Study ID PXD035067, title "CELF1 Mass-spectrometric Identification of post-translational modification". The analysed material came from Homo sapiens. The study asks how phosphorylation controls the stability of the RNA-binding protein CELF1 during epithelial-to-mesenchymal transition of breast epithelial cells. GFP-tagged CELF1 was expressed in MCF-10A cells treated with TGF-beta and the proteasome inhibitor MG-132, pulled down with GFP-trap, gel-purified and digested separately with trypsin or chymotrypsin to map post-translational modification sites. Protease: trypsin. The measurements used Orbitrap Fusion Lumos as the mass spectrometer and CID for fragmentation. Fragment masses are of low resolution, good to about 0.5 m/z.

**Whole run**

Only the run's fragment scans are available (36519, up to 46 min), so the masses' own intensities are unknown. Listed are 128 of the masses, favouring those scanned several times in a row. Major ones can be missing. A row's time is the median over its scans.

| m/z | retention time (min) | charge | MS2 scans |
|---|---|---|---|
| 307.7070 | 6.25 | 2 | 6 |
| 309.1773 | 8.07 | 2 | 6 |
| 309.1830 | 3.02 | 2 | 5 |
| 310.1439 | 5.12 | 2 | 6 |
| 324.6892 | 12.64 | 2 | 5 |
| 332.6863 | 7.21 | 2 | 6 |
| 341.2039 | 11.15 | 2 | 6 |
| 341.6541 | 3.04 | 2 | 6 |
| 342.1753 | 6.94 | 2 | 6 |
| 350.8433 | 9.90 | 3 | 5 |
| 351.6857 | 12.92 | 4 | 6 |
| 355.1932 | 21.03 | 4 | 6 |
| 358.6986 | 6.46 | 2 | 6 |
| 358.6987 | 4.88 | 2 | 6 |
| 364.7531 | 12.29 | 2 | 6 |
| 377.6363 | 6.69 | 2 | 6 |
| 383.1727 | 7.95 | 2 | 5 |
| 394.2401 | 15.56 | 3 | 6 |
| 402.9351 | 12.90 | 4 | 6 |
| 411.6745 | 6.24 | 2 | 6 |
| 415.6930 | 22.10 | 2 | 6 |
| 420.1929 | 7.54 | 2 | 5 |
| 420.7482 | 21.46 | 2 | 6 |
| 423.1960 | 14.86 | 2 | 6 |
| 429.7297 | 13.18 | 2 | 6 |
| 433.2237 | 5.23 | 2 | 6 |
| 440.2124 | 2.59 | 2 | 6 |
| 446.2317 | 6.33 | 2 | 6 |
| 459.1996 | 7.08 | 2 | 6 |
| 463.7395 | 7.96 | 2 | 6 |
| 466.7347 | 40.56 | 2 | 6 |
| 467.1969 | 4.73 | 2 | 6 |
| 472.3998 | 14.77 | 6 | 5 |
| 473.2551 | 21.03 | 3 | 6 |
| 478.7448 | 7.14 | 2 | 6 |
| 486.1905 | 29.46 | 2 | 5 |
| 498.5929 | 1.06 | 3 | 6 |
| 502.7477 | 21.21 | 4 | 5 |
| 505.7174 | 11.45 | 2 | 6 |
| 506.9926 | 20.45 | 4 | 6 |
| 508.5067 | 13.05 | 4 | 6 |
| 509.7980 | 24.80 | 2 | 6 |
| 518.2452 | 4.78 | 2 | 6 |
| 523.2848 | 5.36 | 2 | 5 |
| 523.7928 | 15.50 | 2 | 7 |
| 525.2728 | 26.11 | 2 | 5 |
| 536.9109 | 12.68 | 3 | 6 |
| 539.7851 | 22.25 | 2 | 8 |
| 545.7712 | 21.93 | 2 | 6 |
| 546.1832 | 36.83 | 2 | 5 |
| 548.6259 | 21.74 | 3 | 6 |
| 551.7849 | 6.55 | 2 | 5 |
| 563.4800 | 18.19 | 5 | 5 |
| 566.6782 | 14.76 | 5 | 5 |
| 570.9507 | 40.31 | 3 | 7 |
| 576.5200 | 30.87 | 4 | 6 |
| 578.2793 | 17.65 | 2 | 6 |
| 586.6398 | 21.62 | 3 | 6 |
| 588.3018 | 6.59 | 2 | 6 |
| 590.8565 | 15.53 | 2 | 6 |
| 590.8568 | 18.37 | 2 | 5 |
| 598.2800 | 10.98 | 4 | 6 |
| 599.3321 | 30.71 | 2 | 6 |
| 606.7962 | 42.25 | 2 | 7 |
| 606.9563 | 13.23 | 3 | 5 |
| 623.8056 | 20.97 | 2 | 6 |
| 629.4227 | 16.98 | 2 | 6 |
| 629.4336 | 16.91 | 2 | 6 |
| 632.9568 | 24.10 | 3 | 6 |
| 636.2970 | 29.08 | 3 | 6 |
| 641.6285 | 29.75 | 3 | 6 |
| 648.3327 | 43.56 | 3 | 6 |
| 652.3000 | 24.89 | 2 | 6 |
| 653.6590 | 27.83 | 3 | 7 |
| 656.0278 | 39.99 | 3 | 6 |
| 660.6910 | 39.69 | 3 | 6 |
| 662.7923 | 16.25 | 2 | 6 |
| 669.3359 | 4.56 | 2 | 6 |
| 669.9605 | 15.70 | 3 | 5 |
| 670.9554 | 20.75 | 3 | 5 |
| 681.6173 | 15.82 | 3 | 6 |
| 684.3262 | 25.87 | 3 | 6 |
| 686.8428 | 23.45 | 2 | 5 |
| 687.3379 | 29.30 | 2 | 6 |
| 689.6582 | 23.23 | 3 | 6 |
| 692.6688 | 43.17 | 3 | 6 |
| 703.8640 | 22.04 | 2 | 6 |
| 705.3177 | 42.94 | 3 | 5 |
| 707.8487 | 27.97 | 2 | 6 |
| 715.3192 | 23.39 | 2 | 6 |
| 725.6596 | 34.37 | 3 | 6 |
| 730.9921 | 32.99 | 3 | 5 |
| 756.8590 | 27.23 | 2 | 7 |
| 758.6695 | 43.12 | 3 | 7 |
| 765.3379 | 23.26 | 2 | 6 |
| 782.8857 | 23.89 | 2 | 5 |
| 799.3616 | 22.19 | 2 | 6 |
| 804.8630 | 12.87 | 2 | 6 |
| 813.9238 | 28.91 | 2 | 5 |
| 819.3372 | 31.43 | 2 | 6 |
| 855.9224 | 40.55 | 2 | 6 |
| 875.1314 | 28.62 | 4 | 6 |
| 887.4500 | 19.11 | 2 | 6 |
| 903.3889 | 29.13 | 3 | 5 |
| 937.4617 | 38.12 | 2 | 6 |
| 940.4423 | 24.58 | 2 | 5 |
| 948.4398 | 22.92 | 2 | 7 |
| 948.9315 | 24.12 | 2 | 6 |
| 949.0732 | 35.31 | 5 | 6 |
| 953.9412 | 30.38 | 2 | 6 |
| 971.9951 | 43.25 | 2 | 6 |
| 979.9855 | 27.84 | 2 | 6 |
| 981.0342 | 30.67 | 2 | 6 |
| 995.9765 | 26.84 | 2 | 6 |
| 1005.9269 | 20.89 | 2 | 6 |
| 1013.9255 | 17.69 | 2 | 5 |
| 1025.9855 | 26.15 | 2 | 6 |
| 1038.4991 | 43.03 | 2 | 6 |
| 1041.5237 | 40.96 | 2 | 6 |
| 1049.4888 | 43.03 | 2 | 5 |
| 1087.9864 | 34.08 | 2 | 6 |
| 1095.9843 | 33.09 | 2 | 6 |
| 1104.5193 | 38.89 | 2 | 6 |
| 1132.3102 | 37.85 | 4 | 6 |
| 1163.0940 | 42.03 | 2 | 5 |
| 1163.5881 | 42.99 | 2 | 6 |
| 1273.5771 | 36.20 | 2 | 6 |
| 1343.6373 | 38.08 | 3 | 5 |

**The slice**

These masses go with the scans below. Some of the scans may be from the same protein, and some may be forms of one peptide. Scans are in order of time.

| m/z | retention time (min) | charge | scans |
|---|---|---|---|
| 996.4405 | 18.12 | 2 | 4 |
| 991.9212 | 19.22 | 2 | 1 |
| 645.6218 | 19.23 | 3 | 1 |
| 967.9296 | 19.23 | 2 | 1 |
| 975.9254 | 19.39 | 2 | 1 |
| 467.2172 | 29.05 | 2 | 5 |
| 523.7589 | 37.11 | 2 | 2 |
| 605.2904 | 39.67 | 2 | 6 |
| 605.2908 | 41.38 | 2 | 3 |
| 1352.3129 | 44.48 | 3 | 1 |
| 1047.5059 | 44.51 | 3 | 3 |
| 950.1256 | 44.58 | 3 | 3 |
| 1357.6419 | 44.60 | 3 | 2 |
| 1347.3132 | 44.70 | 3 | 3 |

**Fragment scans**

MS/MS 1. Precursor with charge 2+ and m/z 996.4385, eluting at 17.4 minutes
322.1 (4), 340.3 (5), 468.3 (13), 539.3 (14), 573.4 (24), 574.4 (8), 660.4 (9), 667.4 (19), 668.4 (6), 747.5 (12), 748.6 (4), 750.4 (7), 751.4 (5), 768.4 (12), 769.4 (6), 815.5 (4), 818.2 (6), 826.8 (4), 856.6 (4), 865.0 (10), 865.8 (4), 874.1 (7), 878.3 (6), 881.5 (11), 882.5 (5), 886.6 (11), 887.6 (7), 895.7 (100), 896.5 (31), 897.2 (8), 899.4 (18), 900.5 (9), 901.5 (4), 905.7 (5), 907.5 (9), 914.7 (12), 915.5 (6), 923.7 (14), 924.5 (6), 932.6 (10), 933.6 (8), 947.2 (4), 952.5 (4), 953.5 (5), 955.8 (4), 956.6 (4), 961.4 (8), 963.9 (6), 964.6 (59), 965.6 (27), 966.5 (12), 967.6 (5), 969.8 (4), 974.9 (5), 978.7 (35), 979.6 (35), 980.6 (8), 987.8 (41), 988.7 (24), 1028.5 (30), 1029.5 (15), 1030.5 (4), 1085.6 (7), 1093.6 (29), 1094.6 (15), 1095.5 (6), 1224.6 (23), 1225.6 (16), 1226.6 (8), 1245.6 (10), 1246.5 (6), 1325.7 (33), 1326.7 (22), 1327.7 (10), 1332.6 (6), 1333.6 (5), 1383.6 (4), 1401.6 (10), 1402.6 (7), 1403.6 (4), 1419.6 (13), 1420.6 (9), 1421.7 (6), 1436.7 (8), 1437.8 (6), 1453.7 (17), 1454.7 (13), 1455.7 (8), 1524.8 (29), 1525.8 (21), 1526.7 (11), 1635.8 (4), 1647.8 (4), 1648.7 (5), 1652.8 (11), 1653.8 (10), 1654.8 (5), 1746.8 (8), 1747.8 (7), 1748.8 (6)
Ion assignments: 573.4 [y5], 660.4 [y6], 747.5 [y7], 907.5 [y8], 964.6 [y9], 1093.6 [y10], 1224.6 [y11], 1325.7 [y12], 1453.7 [y13], 1524.8 [y14], 1652.8 [y15], 895.7 [y16++], 340.3 [b3], 468.3 [b4], 539.3 [b5], 667.4 [b6], 768.4 [b7], 899.4 [b8], 1028.5 [b9], 1085.6 [b10], 1245.6 [b11], 1332.6 [b12], 1419.6 [b13], 1647.8 [b15], 1746.8 [b16], 923.7 [b17++], 1436.7 [y13-NH3], 1635.8 [y15-NH3], 886.6 [y16-H2O++], 750.4 [b7-H2O], 881.5 [b8-H2O], 1401.6 [b13-H2O], 987.8 [prec-H2O++], 574.4 [y5 13C], 668.4 [b6 13C], 748.6 [y7 13C], 769.4 [b7 13C], 900.5 [b8 13C], 965.6 [y9 13C], 1029.5 [b9 13C], 1094.6 [y10 13C], 1225.6 [y11 13C], 1246.5 [b11 13C], 1326.7 [y12 13C], 1333.6 [b12 13C], 1420.6 [b13 13C], 1437.8 [y13-NH3 13C], 1454.7 [y13 13C], 1525.8 [y14 13C], 1648.7 [b15 13C], 1653.8 [y15 13C], 1747.8 [b16 13C]
Best match: AMHQAQTMEGC(+57.02)SSPMVVK (very high)

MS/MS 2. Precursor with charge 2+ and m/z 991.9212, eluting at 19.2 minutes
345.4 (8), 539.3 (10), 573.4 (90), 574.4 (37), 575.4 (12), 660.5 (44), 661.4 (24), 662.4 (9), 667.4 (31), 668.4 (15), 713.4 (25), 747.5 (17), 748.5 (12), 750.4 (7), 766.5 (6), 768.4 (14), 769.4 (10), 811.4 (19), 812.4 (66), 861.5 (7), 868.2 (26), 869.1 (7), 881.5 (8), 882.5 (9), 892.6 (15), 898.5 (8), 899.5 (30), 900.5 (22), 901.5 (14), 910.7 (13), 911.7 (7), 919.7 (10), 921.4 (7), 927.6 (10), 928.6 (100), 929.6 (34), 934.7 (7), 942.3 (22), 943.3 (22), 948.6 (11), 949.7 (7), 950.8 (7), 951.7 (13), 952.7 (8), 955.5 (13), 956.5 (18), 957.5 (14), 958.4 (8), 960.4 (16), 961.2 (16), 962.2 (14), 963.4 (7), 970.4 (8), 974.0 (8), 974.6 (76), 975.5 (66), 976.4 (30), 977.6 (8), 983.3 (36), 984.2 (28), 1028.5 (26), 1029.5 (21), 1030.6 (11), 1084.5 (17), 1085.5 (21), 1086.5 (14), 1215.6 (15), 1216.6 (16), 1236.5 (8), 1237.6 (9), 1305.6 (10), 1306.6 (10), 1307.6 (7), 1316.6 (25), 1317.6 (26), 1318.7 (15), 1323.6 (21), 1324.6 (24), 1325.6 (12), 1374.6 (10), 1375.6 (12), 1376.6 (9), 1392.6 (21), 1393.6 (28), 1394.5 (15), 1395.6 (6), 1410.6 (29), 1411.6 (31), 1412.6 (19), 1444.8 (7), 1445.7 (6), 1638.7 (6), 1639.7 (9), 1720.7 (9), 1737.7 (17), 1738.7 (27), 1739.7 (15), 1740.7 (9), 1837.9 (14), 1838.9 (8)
Against scan 1, this peptide measures about 9.03 Da lighter. Shared peaks include scan 1's b6, b7, b8, b9, b10, y5, y6 and y7. Shifted by that mass: that scan's b11 to 1236.5, b12 to 1323.6, b13 to 1410.6, b15 to 1638.7, b16 to 1737.7.
Ion assignments: 345.4 [y3], 573.4 [y5], 660.5 [y6], 747.5 [y7], 898.5 [y8], 955.5 [y9], 1084.5 [y10], 1215.6 [y11], 1316.6 [y12], 1444.8 [y13], 956.5 [y17++], 539.3 [b5], 667.4 [b6], 768.4 [b7], 899.5 [b8], 1028.5 [b9], 1085.5 [b10], 1236.5 [b11], 1323.6 [b12], 1410.6 [b13], 1638.7 [b15], 1737.7 [b16], 750.4 [b7-H2O], 882.5 [b8-NH3], 1305.6 [b12-H2O], 1392.6 [b13-H2O], 1393.6 [b13-NH3], 1720.7 [b16-NH3], 881.5 [b8-H2O or y8-NH3], 983.3 [prec-H2O++], 574.4 [y5 13C], 661.4 [y6 13C], 668.4 [b6 13C], 900.5 [b8 13C], 1029.5 [b9 13C], 1086.5 [b10 13C], 1394.5 [b13-NH3 13C], 1411.6 [b13 13C], 1445.7 [y13 13C]
Best match: AMHQAQTMEGC(+47.98)SSPMVVK (high)

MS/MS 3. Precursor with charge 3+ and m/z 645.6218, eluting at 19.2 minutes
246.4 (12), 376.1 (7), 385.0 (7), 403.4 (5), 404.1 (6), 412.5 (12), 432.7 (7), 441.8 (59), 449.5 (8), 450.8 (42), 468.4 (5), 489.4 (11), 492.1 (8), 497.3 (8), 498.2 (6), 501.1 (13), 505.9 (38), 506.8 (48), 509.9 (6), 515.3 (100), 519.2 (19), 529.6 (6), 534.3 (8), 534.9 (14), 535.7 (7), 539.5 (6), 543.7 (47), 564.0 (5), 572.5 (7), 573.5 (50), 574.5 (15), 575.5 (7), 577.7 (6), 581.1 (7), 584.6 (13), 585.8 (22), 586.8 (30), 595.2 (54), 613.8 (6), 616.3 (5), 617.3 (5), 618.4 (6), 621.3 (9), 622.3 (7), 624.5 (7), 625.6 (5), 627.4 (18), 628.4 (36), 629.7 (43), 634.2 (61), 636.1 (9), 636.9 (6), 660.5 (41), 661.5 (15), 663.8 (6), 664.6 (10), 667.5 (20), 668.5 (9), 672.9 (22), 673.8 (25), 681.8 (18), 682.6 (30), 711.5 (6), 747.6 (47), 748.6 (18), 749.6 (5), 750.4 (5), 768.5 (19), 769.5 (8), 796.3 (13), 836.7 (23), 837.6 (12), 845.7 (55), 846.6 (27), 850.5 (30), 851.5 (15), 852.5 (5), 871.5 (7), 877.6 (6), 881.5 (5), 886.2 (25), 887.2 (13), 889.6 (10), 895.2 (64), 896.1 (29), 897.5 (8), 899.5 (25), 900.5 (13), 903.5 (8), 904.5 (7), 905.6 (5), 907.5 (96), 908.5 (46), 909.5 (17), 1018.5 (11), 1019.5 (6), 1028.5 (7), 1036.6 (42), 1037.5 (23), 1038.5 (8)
Against scan 1, this peptide measures about 57.02 Da lighter. Shared peaks include that scan's b5, b6, b7, b8, b9, y5, y6 and y7. Shifted by that mass, divided by the ion's charge: that scan's b17++ to 895.2, y8 to 850.5, y9 to 907.5, y10 to 1036.6.
Ion assignments: 246.4 [y2], 573.5 [y5], 660.5 [y6], 747.6 [y7], 850.5 [y8], 907.5 [y9], 1036.6 [y10], 519.2 [y10++], 584.6 [y11++], 468.4 [b4], 539.5 [b5], 667.5 [b6], 768.5 [b7], 899.5 [b8], 1028.5 [b9], 681.8 [b13++], 845.7 [b16++], 895.2 [b17++], 889.6 [y9-H2O], 881.5 [b8-H2O], 505.9 [b9-H2O++], 585.8 [b11-H2O++], 672.9 [b13-H2O++], 836.7 [b16-H2O++], 871.5 [a8], 574.5 [y5 13C], 661.5 [y6 13C], 668.5 [b6 13C], 748.6 [y7 13C], 769.5 [b7 13C], 851.5 [y8 13C], 900.5 [b8 13C], 908.5 [y9 13C], 1037.5 [y10 13C]
Best match: AMHQAQTMEGCSSPMVVK (very high)

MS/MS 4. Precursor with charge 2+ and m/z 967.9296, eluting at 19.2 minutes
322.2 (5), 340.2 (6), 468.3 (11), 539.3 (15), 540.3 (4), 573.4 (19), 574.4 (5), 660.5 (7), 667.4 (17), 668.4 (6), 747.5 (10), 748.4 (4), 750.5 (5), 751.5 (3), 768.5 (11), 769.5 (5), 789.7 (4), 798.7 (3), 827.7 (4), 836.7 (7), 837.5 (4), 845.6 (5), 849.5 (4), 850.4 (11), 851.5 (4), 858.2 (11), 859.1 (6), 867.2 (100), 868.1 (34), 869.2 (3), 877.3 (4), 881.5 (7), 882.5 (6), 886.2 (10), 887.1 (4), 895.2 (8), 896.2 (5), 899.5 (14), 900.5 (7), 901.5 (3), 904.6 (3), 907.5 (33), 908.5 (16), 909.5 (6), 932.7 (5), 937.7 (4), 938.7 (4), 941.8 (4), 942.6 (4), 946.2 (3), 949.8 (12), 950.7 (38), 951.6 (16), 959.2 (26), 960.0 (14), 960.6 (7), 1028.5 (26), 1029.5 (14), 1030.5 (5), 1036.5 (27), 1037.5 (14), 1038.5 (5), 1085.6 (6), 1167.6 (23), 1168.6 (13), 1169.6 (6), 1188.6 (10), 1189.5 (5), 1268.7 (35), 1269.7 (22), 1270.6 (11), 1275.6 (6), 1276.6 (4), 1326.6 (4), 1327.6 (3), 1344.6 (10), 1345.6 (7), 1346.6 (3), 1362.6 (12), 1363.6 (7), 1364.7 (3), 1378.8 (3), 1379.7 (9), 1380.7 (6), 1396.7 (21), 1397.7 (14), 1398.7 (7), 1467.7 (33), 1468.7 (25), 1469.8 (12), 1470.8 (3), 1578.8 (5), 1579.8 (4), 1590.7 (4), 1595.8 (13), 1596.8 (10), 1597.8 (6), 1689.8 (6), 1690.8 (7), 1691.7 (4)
The same neutral mass as scan 3, in a different charge state and at about the same time. The peaks in common include that scan's b8, b9, y5, y6, y7, y8, y9 and y10.
Ion assignments: 573.4 [y5], 660.5 [y6], 747.5 [y7], 850.4 [y8], 907.5 [y9], 1036.5 [y10], 1167.6 [y11], 1268.7 [y12], 1396.7 [y13], 1467.7 [y14], 1595.8 [y15], 867.2 [y16++], 340.2 [b3], 468.3 [b4], 539.3 [b5], 667.4 [b6], 768.5 [b7], 899.5 [b8], 1028.5 [b9], 1085.6 [b10], 1188.6 [b11], 1275.6 [b12], 1362.6 [b13], 1590.7 [b15], 1689.8 [b16], 1378.8 [y13-H2O], 1379.7 [y13-NH3], 1578.8 [y15-NH3], 322.2 [b3-H2O], 750.5 [b7-H2O], 881.5 [b8-H2O], 1344.6 [b13-H2O], 959.2 [prec-H2O++], 540.3 [b5 13C], 574.4 [y5 13C], 668.4 [b6 13C], 748.4 [y7 13C], 769.5 [b7 13C], 851.5 [y8 13C], 900.5 [b8 13C], 908.5 [y9 13C], 1029.5 [b9 13C], 1037.5 [y10 13C], 1168.6 [y11 13C], 1189.5 [b11 13C], 1269.7 [y12 13C], 1276.6 [b12 13C], 1363.6 [b13 13C], 1380.7 [y13-NH3 13C], 1397.7 [y13 13C], 1468.7 [y14 13C], 1579.8 [y15-NH3 13C], 1596.8 [y15 13C], 1690.8 [b16 13C]
Best match: AMHQAQTMEGCSSPMVVK (very high)

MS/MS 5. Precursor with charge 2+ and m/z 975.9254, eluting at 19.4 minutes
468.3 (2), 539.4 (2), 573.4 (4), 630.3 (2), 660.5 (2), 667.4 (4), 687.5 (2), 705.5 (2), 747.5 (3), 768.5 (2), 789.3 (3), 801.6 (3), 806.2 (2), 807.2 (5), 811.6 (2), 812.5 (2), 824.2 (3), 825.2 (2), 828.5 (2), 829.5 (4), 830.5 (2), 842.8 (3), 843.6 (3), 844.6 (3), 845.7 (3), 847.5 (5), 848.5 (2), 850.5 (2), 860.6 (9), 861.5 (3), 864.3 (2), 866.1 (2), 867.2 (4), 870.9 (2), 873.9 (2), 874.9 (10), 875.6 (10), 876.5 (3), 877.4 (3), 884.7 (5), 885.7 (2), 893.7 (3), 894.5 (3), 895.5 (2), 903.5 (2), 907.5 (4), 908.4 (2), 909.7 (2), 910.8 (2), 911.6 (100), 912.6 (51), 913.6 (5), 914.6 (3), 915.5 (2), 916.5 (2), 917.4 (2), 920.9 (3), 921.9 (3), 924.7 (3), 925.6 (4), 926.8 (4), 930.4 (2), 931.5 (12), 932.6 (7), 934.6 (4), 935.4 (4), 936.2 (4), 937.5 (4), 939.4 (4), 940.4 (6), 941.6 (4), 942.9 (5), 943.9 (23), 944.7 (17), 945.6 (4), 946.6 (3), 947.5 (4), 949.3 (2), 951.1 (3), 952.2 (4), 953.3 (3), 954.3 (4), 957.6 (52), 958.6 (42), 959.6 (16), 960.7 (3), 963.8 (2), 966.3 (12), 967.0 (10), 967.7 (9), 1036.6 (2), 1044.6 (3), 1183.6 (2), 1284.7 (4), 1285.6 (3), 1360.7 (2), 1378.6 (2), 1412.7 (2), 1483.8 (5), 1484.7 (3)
Against scan 4, the neutral mass is about 15.99 Da heavier. Recurring here: that scan's b6, b7, y5, y6, y7, y8, y9 and y10. Shifted by that mass: scan 4's b9 to 1044.6, b13 to 1378.6, y11 to 1183.6, y13 to 1412.7, y14 to 1483.8.
Ion assignments: 573.4 [y5], 660.5 [y6], 747.5 [y7], 850.5 [y8], 907.5 [y9], 1036.6 [y10], 1183.6 [y11], 1412.7 [y13], 1483.8 [y14], 874.9 [y16++], 468.3 [b4], 539.4 [b5], 667.4 [b6], 768.5 [b7], 1044.6 [b9], 1378.6 [b13], 931.5 [y17-H2O++], 908.4 [y9 13C], 1484.7 [y14 13C]
Best match: AMHQAQTM(+15.99)EGCSSPMVVK (high)

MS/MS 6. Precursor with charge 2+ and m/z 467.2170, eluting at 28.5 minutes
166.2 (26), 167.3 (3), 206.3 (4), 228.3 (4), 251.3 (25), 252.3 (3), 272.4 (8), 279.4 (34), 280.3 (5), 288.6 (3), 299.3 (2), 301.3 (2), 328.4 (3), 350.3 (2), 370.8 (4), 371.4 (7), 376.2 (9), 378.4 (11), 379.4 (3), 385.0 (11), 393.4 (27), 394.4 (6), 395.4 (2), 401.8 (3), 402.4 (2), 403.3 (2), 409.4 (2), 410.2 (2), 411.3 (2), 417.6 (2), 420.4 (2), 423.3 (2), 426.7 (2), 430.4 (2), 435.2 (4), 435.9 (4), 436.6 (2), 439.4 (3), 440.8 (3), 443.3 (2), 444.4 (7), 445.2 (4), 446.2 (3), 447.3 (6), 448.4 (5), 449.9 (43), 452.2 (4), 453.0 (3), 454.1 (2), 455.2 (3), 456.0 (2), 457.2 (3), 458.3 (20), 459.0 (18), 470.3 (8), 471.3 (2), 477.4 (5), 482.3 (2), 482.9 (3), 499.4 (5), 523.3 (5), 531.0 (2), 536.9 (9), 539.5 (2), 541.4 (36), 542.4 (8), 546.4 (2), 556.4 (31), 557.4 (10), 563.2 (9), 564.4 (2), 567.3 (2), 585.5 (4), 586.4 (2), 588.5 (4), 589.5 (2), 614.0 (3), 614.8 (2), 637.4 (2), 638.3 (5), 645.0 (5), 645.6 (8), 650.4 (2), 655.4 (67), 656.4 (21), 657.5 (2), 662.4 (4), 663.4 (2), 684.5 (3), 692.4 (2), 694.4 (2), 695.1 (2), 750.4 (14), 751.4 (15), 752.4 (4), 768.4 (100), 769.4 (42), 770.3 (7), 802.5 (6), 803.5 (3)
Ion assignments: 166.2 [y1], 279.4 [y2], 393.4 [y3], 650.4 [y6], 470.3 [b5], 541.4 [b6], 655.4 [b7], 768.4 [b8], 447.3 [y4-NH3], 523.3 [b6-H2O], 750.4 [b8-H2O], 751.4 [b8-NH3], 458.3 [prec-H2O++], 394.4 [y3 13C], 471.3 [b5 13C], 542.4 [b6 13C], 656.4 [b7 13C], 752.4 [b8-NH3 13C], 769.4 [b8 13C]
Best match: EGPEGANLF (very high)

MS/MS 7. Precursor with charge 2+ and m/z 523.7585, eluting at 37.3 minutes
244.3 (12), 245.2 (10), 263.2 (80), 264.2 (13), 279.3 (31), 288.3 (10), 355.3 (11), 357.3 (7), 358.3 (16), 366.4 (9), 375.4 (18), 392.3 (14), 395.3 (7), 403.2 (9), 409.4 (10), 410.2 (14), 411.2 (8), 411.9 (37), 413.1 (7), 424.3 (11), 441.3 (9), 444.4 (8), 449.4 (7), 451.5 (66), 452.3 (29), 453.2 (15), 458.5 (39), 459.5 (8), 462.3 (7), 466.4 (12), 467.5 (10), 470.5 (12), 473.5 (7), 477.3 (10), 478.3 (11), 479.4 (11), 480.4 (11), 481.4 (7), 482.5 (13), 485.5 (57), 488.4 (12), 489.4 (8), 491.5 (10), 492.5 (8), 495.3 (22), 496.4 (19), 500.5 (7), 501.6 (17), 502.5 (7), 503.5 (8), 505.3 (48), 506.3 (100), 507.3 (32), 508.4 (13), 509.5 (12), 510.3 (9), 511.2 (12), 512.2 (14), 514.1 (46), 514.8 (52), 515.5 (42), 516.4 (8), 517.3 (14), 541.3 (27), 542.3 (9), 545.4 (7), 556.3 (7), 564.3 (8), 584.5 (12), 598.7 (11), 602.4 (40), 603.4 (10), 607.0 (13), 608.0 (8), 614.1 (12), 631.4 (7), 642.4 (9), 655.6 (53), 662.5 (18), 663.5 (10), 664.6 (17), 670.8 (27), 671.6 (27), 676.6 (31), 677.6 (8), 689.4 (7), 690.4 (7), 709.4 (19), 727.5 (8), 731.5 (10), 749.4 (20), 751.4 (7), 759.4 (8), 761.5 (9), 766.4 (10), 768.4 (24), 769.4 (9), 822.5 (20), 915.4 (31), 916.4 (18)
Relative to scan 6, this peptide measures about 113.08 Da heavier. The peaks in common include scan 6's b6 and b8. Shifted by that mass: that scan's y1 to 279.3 (y2 here), y2 to 392.3 (y3 here), y3 to 506.3 (y4 here).
Ion assignments: 279.3 [y2], 392.3 [y3], 506.3 [y4], 541.3 [b6], 768.4 [b8], 915.4 [b9], 395.3 [b4-H2O], 751.4 [b8-NH3], 514.8 [prec-H2O++], 507.3 [y4 13C], 542.3 [b6 13C], 769.4 [b8 13C], 916.4 [b9 13C]
Best match: EGPEGANLFI (very high)

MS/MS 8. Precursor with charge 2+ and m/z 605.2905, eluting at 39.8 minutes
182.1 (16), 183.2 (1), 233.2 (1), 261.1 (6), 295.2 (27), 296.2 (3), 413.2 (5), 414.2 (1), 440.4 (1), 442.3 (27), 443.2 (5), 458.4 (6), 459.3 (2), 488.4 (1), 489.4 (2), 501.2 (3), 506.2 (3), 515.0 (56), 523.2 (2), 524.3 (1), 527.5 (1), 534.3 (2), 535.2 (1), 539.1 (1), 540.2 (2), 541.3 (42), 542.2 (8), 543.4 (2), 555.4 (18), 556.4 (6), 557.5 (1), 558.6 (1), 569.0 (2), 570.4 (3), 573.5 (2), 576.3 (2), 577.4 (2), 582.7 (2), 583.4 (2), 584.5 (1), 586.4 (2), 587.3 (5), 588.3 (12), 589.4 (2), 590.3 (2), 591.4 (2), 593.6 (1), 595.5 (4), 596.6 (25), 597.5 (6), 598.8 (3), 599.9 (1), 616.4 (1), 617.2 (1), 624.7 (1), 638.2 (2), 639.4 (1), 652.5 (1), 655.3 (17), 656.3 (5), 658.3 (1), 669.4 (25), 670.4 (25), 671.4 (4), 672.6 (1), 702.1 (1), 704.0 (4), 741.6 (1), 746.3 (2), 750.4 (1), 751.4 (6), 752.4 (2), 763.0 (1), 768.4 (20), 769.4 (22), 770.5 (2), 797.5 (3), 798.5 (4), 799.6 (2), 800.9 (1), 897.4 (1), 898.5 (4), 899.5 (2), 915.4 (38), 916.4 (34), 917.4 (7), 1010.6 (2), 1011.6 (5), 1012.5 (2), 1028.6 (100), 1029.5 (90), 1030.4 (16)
Against scan 7, the neutral mass is about 163.06 Da heavier. Recurring here: scan 7's b6, b8 and b9. Shifted by that mass: that scan's y2 to 442.3 (y3 here), y3 to 555.4 (y4 here), y4 to 669.4 (y5 here).
Ion assignments: 182.1 [y1], 295.2 [y2], 442.3 [y3], 555.4 [y4], 669.4 [y5], 797.5 [y7], 413.2 [b4], 541.3 [b6], 655.3 [b7], 768.4 [b8], 915.4 [b9], 1028.6 [b10], 523.2 [b6-H2O], 638.2 [b7-NH3], 751.4 [b8-NH3], 898.5 [b9-NH3], 1011.6 [b10-NH3], 596.6 [prec-H2O++], 414.2 [b4 13C], 443.2 [y3 13C], 542.2 [b6 13C], 556.4 [y4 13C], 639.4 [b7-NH3 13C], 656.3 [b7 13C], 752.4 [b8-NH3 13C], 899.5 [b9-NH3 13C], 1012.5 [b10-NH3 13C]
Best match: EGPEGANLFIY (very high)

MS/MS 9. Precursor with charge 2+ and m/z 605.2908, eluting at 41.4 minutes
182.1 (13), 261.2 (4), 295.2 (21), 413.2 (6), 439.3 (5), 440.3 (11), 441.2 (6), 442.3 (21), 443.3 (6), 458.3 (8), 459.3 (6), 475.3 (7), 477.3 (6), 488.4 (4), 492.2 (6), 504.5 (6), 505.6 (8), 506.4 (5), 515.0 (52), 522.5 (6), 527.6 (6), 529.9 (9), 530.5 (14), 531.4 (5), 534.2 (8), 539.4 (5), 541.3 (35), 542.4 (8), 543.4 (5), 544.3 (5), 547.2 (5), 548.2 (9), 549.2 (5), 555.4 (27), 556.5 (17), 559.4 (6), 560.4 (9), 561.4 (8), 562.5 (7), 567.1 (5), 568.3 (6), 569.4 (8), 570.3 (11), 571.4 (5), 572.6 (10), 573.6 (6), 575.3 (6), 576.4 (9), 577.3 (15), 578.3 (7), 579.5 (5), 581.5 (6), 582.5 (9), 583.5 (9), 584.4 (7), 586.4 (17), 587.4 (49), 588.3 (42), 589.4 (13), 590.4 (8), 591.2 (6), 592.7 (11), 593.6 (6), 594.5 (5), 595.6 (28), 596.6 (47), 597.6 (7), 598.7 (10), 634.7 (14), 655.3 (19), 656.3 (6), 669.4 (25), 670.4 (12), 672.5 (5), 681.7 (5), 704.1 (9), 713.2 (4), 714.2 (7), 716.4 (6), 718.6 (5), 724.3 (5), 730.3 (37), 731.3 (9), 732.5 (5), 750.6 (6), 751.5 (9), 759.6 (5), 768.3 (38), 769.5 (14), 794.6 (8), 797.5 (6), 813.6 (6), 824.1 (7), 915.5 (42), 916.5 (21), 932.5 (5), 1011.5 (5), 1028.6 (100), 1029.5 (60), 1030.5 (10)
Same precursor as scan 8, but 2 min later. The peaks in common include scan 8's b9, b10, y1, y2, y3, y4, y5 and y7.
Ion assignments: 182.1 [y1], 295.2 [y2], 442.3 [y3], 555.4 [y4], 669.4 [y5], 797.5 [y7], 413.2 [b4], 541.3 [b6], 655.3 [b7], 768.3 [b8], 915.5 [b9], 1028.6 [b10], 1011.5 [b10-NH3], 596.6 [prec-H2O++], 443.3 [y3 13C], 542.4 [b6 13C], 656.3 [b7 13C], 670.4 [y5 13C], 769.5 [b8 13C], 916.5 [b9 13C], 1029.5 [b10 13C]
Best match: EGPEGANLFIY (very high)

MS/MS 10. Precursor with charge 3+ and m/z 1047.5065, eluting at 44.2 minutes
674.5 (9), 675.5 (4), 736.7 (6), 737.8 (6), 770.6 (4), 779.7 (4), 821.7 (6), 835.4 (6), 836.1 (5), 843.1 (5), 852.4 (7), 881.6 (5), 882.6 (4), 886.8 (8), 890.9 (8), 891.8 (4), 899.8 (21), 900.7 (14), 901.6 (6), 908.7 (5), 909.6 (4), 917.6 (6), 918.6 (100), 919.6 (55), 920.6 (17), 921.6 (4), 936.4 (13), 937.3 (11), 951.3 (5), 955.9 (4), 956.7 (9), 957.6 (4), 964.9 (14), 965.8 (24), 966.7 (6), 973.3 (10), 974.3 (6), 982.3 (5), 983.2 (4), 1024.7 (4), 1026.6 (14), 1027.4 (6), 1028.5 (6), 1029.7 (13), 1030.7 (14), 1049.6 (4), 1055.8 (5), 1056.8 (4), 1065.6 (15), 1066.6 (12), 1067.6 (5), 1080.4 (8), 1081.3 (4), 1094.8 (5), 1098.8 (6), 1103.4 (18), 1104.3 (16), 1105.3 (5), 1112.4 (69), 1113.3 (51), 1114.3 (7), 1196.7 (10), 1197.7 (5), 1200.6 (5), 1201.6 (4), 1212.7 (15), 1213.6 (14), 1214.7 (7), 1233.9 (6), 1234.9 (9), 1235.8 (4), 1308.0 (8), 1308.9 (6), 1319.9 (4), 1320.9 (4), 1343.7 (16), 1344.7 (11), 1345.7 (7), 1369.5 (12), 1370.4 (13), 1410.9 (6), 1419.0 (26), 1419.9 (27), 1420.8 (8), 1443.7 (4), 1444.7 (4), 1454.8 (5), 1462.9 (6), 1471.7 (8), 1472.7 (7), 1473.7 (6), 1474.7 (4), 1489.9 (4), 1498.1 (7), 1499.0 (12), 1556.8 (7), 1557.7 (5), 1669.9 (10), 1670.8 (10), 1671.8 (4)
Ion assignments: 674.5 [y7], 821.7 [y8], 918.6 [y9], 1065.6 [y10], 1212.7 [y11], 1343.7 [y12], 1471.7 [y13], 881.6 [b7], 1200.6 [b10], 1443.7 [b12], 1556.8 [b13], 1669.9 [b14], 899.8 [b15++], 964.9 [b16++], 1112.4 [b18++], 1369.5 [b23++], 1419.0 [b24++], 1029.7 [b17-H2O++], 675.5 [y7 13C], 919.6 [y9 13C], 1066.6 [y10 13C], 1201.6 [b10 13C], 1213.6 [y11 13C], 1344.7 [y12 13C], 1444.7 [b12 13C], 1472.7 [y13 13C], 1557.7 [b13 13C], 1670.8 [b14 13C]
Best match: IYHLPQEFGDQDLLQMFM(+15.99)PFGNVVSAK (high)

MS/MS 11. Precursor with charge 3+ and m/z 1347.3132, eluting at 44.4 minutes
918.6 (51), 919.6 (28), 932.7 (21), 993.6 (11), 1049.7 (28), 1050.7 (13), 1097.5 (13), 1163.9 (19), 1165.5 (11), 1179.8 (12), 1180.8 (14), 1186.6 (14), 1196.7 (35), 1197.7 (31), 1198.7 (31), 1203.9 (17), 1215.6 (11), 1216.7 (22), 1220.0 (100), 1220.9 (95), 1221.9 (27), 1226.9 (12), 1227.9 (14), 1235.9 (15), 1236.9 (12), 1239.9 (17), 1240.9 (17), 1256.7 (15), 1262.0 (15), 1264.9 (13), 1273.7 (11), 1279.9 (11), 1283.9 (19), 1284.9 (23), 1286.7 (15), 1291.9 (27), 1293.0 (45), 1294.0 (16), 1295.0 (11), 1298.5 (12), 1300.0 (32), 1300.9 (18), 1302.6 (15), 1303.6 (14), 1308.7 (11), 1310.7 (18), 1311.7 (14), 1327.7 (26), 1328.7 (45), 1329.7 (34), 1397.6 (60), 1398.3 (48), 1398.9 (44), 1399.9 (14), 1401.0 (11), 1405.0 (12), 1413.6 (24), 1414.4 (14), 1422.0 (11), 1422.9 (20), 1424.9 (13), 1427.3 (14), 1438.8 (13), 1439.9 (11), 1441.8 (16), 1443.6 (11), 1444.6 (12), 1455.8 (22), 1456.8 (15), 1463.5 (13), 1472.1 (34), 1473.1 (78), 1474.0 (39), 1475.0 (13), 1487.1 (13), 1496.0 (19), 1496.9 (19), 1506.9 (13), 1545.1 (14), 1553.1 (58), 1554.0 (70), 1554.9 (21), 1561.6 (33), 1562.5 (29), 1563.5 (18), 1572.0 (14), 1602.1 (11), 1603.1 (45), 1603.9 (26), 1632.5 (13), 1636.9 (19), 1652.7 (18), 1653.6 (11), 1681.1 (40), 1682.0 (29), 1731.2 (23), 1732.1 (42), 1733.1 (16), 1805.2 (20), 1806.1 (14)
Ion assignments: 918.6 [y9], 1049.7 [y10], 1196.7 [y11], 1327.7 [y12], 1455.8 [y13], 1682.0 [y15], 1300.0 [y23++], 1424.9 [y25++], 1328.7 [b12], 1441.8 [b13], 1179.8 [b21++], 1293.0 [b23++], 1496.0 [b26++], 1561.6 [b27++], 1438.8 [y13-NH3], 1310.7 [b12-H2O or y12-NH3], 919.6 [y9 13C], 1050.7 [y10 13C], 1197.7 [y11 13C], 1329.7 [b12 13C], 1439.9 [y13-NH3 13C], 1456.8 [y13 13C]
Best match: EGPEGANLFIYHLPQEFGDQDLLQMFMPFGNVVSAK at M+1 (moderate)

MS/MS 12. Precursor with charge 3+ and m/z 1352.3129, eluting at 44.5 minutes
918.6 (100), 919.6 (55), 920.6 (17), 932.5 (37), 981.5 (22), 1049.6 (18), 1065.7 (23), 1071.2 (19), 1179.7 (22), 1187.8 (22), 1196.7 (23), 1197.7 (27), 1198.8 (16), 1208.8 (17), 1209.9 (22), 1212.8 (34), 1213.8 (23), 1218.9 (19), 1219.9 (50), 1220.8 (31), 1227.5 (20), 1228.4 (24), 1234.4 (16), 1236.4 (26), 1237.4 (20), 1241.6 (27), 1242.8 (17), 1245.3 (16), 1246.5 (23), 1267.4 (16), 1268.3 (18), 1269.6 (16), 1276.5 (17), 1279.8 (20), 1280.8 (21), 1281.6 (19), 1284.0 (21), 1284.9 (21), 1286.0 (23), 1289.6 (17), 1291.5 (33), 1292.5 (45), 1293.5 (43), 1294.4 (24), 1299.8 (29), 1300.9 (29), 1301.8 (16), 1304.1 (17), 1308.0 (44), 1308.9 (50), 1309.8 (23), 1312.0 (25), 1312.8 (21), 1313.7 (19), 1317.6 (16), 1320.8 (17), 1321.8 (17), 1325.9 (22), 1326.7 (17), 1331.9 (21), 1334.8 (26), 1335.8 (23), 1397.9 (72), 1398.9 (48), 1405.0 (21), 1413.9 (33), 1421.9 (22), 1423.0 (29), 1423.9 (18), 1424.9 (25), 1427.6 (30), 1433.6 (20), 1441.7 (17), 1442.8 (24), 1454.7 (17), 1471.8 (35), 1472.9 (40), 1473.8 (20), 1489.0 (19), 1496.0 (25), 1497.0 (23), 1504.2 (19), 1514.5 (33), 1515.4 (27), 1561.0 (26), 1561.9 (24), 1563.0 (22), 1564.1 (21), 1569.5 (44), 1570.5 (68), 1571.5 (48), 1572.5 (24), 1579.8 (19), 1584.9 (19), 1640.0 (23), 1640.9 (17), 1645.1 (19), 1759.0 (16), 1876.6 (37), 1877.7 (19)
Ion assignments: 918.6 [y9], 1049.6 [y10], 1196.7 [y11], 1471.8 [y13], 1584.9 [y14], 1308.0 [y23++], 1514.5 [y26++], 1441.7 [b13], 1236.4 [b22++], 1292.5 [b23++], 1569.5 [b27++], 1454.7 [y13-NH3], 919.6 [y9 13C], 1472.9 [y13 13C]
Best match: EGPEGANLFIYHLPQEFGDQDLLQM(+15.99)FMPFGNVVSAK (low) / EGPEGANLFIYHLPQEFGDQDLLQMFM(+15.99)PFGNVVSAK (low)
Too few site-determining ions to place the modification firmly.

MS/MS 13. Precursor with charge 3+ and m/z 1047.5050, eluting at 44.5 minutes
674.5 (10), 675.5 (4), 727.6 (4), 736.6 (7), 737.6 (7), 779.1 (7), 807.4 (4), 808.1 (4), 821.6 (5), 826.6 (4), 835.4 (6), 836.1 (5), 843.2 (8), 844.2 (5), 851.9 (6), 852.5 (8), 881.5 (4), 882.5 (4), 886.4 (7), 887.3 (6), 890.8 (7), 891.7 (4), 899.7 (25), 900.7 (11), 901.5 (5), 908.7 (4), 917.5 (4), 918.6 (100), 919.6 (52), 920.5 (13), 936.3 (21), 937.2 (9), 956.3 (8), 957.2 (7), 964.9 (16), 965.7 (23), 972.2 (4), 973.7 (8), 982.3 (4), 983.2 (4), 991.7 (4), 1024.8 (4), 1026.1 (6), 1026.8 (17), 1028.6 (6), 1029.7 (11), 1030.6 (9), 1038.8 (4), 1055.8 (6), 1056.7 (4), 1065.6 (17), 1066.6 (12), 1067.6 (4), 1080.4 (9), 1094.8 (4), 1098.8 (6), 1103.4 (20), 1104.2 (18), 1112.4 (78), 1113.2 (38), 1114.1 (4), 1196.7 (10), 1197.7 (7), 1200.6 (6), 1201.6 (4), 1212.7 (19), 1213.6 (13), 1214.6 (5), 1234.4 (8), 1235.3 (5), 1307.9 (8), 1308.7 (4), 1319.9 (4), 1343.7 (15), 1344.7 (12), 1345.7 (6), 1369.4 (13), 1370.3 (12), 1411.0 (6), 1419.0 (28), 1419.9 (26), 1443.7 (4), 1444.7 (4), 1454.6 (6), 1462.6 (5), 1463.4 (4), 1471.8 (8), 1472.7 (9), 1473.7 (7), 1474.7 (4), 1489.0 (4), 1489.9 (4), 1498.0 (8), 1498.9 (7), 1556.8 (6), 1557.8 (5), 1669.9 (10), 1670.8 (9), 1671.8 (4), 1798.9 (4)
Same precursor as scan 10 and at about the same time. The peaks in common include that scan's b24++, y7, y8, y9, y10, y11, y12 and y13.
Ion assignments: 674.5 [y7], 821.6 [y8], 918.6 [y9], 1065.6 [y10], 1212.7 [y11], 1343.7 [y12], 1471.8 [y13], 736.6 [y13++], 1307.9 [y23++], 881.5 [b7], 1200.6 [b10], 1443.7 [b12], 1556.8 [b13], 779.1 [b13++], 1669.9 [b14], 835.4 [b14++], 899.7 [b15++], 964.9 [b16++], 1112.4 [b18++], 1234.4 [b20++], 1369.4 [b23++], 1419.0 [b24++], 1498.0 [b26++], 1029.7 [b17-H2O++], 675.5 [y7 13C], 919.6 [y9 13C], 1066.6 [y10 13C], 1201.6 [b10 13C], 1213.6 [y11 13C], 1344.7 [y12 13C], 1472.7 [y13 13C], 1557.8 [b13 13C], 1670.8 [b14 13C]
Best match: IYHLPQEFGDQDLLQMFM(+15.99)PFGNVVSAK (very high)

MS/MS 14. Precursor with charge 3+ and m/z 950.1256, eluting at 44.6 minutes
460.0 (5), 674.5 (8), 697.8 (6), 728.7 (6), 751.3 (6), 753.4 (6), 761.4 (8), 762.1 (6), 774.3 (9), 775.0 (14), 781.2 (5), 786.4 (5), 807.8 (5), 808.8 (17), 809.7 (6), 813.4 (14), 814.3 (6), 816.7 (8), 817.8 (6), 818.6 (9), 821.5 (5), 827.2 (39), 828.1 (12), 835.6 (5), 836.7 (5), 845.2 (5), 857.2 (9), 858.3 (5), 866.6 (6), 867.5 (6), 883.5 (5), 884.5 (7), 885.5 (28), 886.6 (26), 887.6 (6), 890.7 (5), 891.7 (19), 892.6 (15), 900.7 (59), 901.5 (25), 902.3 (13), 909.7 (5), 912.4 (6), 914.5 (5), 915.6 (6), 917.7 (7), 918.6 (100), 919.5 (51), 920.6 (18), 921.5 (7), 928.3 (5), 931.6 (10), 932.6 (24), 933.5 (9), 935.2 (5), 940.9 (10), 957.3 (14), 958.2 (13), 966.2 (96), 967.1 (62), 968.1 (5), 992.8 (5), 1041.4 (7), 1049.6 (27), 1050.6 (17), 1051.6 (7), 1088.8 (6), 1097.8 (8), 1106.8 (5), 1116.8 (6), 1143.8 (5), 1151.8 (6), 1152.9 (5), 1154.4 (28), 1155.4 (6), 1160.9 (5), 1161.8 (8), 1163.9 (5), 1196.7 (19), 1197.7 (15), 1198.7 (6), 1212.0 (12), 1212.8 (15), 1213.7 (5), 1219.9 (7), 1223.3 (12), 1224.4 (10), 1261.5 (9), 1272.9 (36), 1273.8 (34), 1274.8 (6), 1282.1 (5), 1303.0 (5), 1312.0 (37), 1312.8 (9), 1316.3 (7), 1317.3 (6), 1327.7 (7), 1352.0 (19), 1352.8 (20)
Relative to scan 13, the neutral mass is about 292.14 Da lighter. Recurring here: scan 13's y7, y8 and y9. Moved by the same mass, divided by the ion's charge: that scan's b18++ to 966.2 (b16++ here), b23++ to 1223.3 (b21++ here), b24++ to 1272.9 (b22++ here), b26++ to 1352.0 (b24++ here).
Ion assignments: 674.5 [y7], 821.5 [y8], 918.6 [y9], 1049.6 [y10], 1196.7 [y11], 1327.7 [y12], 761.4 [b13++], 827.2 [b14++], 900.7 [b15++], 966.2 [b16++], 1116.8 [b19++], 1223.3 [b21++], 1272.9 [b22++], 1316.3 [b23++], 1352.0 [b24++], 891.7 [b15-H2O++], 919.5 [y9 13C], 1050.6 [y10 13C], 1197.7 [y11 13C]
Best match: HLPQEFGDQDLLQMFMPFGNVVSAK (very high)

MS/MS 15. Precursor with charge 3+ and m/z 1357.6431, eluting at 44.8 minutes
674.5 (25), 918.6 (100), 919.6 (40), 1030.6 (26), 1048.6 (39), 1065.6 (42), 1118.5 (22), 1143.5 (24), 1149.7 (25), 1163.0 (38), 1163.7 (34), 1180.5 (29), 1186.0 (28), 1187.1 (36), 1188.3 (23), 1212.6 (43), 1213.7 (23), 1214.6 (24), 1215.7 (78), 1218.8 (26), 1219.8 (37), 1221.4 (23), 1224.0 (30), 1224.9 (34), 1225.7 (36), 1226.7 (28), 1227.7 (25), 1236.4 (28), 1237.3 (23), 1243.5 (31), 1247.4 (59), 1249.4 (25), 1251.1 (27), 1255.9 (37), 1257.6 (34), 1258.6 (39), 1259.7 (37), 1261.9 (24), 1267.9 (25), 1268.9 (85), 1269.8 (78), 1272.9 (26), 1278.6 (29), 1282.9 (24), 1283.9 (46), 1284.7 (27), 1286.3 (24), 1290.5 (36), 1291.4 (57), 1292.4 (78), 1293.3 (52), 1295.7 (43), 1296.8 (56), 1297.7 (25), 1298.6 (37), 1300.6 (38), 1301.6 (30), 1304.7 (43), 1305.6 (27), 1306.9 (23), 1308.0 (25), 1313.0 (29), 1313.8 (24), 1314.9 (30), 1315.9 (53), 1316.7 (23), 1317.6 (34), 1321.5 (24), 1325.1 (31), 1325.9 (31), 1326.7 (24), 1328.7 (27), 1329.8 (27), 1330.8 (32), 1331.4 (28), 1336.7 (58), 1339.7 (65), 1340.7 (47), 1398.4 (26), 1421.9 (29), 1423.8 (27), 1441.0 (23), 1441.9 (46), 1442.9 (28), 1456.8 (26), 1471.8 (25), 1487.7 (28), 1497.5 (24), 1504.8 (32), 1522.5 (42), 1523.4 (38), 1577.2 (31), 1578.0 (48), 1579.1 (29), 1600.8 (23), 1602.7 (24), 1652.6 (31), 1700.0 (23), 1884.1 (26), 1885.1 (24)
Compared with scan 10, this peptide measures about 930.41 Da heavier. Recurring here: scan 10's y7, y9, y10 and y11. Shifted by that mass, divided by the ion's charge: scan 10's b18++ to 1577.2 (b27++ here), b24++ to 1884.1 (b33++ here).
Ion assignments: 674.5 [y7], 918.6 [y9], 1065.6 [y10], 1212.6 [y11], 1487.7 [y13], 1600.8 [y14], 1315.9 [y23++], 1441.0 [y25++], 1522.5 [y26++], 1652.6 [y28++], 1314.9 [y35+++], 1328.7 [b12], 1441.9 [b13], 1236.4 [b22++], 1577.2 [b27++], 1884.1 [b33++], 1423.8 [b13-H2O], 919.6 [y9 13C], 1213.7 [y11 13C], 1329.8 [b12 13C], 1442.9 [b13 13C]
Best match: EGPEGANLFIYHLPQEFGDQDLLQM(+15.99)FM(+15.99)PFGNVVSAK (high)

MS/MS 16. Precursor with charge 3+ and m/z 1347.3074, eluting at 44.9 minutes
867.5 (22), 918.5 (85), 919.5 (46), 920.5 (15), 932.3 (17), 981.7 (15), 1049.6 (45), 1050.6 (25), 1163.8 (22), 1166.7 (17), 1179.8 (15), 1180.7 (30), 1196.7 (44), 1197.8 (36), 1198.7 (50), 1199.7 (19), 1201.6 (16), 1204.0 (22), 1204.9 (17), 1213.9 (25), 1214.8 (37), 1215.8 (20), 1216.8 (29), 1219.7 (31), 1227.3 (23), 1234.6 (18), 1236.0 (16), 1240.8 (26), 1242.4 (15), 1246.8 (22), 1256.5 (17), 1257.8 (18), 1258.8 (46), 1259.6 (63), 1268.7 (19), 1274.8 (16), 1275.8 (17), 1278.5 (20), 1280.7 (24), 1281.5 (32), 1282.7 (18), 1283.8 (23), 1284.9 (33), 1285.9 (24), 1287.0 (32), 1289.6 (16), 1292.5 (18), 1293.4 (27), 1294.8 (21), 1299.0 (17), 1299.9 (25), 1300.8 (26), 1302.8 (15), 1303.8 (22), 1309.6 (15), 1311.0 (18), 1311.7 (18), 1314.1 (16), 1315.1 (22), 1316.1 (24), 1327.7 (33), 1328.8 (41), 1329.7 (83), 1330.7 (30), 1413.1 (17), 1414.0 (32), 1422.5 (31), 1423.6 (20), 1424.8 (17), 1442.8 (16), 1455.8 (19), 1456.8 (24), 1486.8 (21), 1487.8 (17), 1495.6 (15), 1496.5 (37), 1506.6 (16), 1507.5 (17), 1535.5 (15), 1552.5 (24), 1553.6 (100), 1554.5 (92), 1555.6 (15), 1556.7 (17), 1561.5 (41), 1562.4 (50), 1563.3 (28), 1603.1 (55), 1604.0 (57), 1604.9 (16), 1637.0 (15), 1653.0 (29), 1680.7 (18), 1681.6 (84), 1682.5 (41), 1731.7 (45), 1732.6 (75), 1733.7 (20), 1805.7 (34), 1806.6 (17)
Ion assignments: 1456.8 [y13], 1049.6 [y19++], 1637.0 [y28++], 1422.5 [b25++], 1561.5 [b27++], 1179.8 [b21++ or y11-H2O], 1311.7 [b12-NH3 or y12-NH3], 1328.8 [y12 or b12]
Best match: EGPEGANLFIYHLPQEFGDQDLLQMFMPFGN(+0.98)VVSAK (low) / EGPEGANLFIYHLPQEFGDQDLLQ(+0.98)MFMPFGNVVSAK (very low) / EGPEGAN(+0.98)LFIYHLPQEFGDQDLLQMFMPFGNVVSAK (very low) / EGPEGANLFIYHLPQ(+0.98)EFGDQDLLQMFMPFGNVVSAK (very low)
Too few site-determining ions to place the modification firmly.

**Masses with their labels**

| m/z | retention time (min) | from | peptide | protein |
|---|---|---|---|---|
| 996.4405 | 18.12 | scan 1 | AMHQAQTMEGC(+57.02)SSPMVVK | CELF1 |
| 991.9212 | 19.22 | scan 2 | AMHQAQTMEGC(+47.98)SSPMVVK | CELF1 |
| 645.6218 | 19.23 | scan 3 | AMHQAQTMEGCSSPMVVK | CELF1 |
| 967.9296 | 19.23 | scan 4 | AMHQAQTMEGCSSPMVVK | CELF1 |
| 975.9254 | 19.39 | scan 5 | AMHQAQTM(+15.99)EGCSSPMVVK | CELF1 |
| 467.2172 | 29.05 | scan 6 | EGPEGANLF | CELF1 (or a close relative) |
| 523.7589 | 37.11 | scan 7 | EGPEGANLFI | CELF1 (or a close relative) |
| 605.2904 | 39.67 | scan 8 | EGPEGANLFIY | CELF1 (or a close relative) |
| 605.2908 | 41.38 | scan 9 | EGPEGANLFIY | CELF1 (or a close relative) |
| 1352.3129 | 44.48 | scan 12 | EGPEGANLFIYHLPQEFGDQDLLQM(+15.99)FMPFGNVVSAK (site uncertain) | CELF1 |
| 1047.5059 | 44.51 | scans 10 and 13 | IYHLPQEFGDQDLLQMFM(+15.99)PFGNVVSAK | CELF1 |
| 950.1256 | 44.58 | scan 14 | HLPQEFGDQDLLQMFMPFGNVVSAK | CELF1 |
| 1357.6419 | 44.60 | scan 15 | EGPEGANLFIYHLPQEFGDQDLLQM(+15.99)FM(+15.99)PFGNVVSAK | CELF1 |
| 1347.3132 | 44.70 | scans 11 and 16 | EGPEGANLFIYHLPQEFGDQDLLQMFMPFGNVVSAK at M+1 (uncertain) | CELF1, if the peptide is right |

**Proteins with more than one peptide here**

- Scans 1, 2, 3, 4, 5, 6, 7, 8, 9, 10, 12, 13, 14 and 15: 7 peptides of CUGBP Elav-like family member 1 (CELF1, Q92879). These scans cover residues 167-184 and 396-431 of its 486 residues. 3 of the peptides could also come from a close relative. Scans 11 and 16 may belong here too.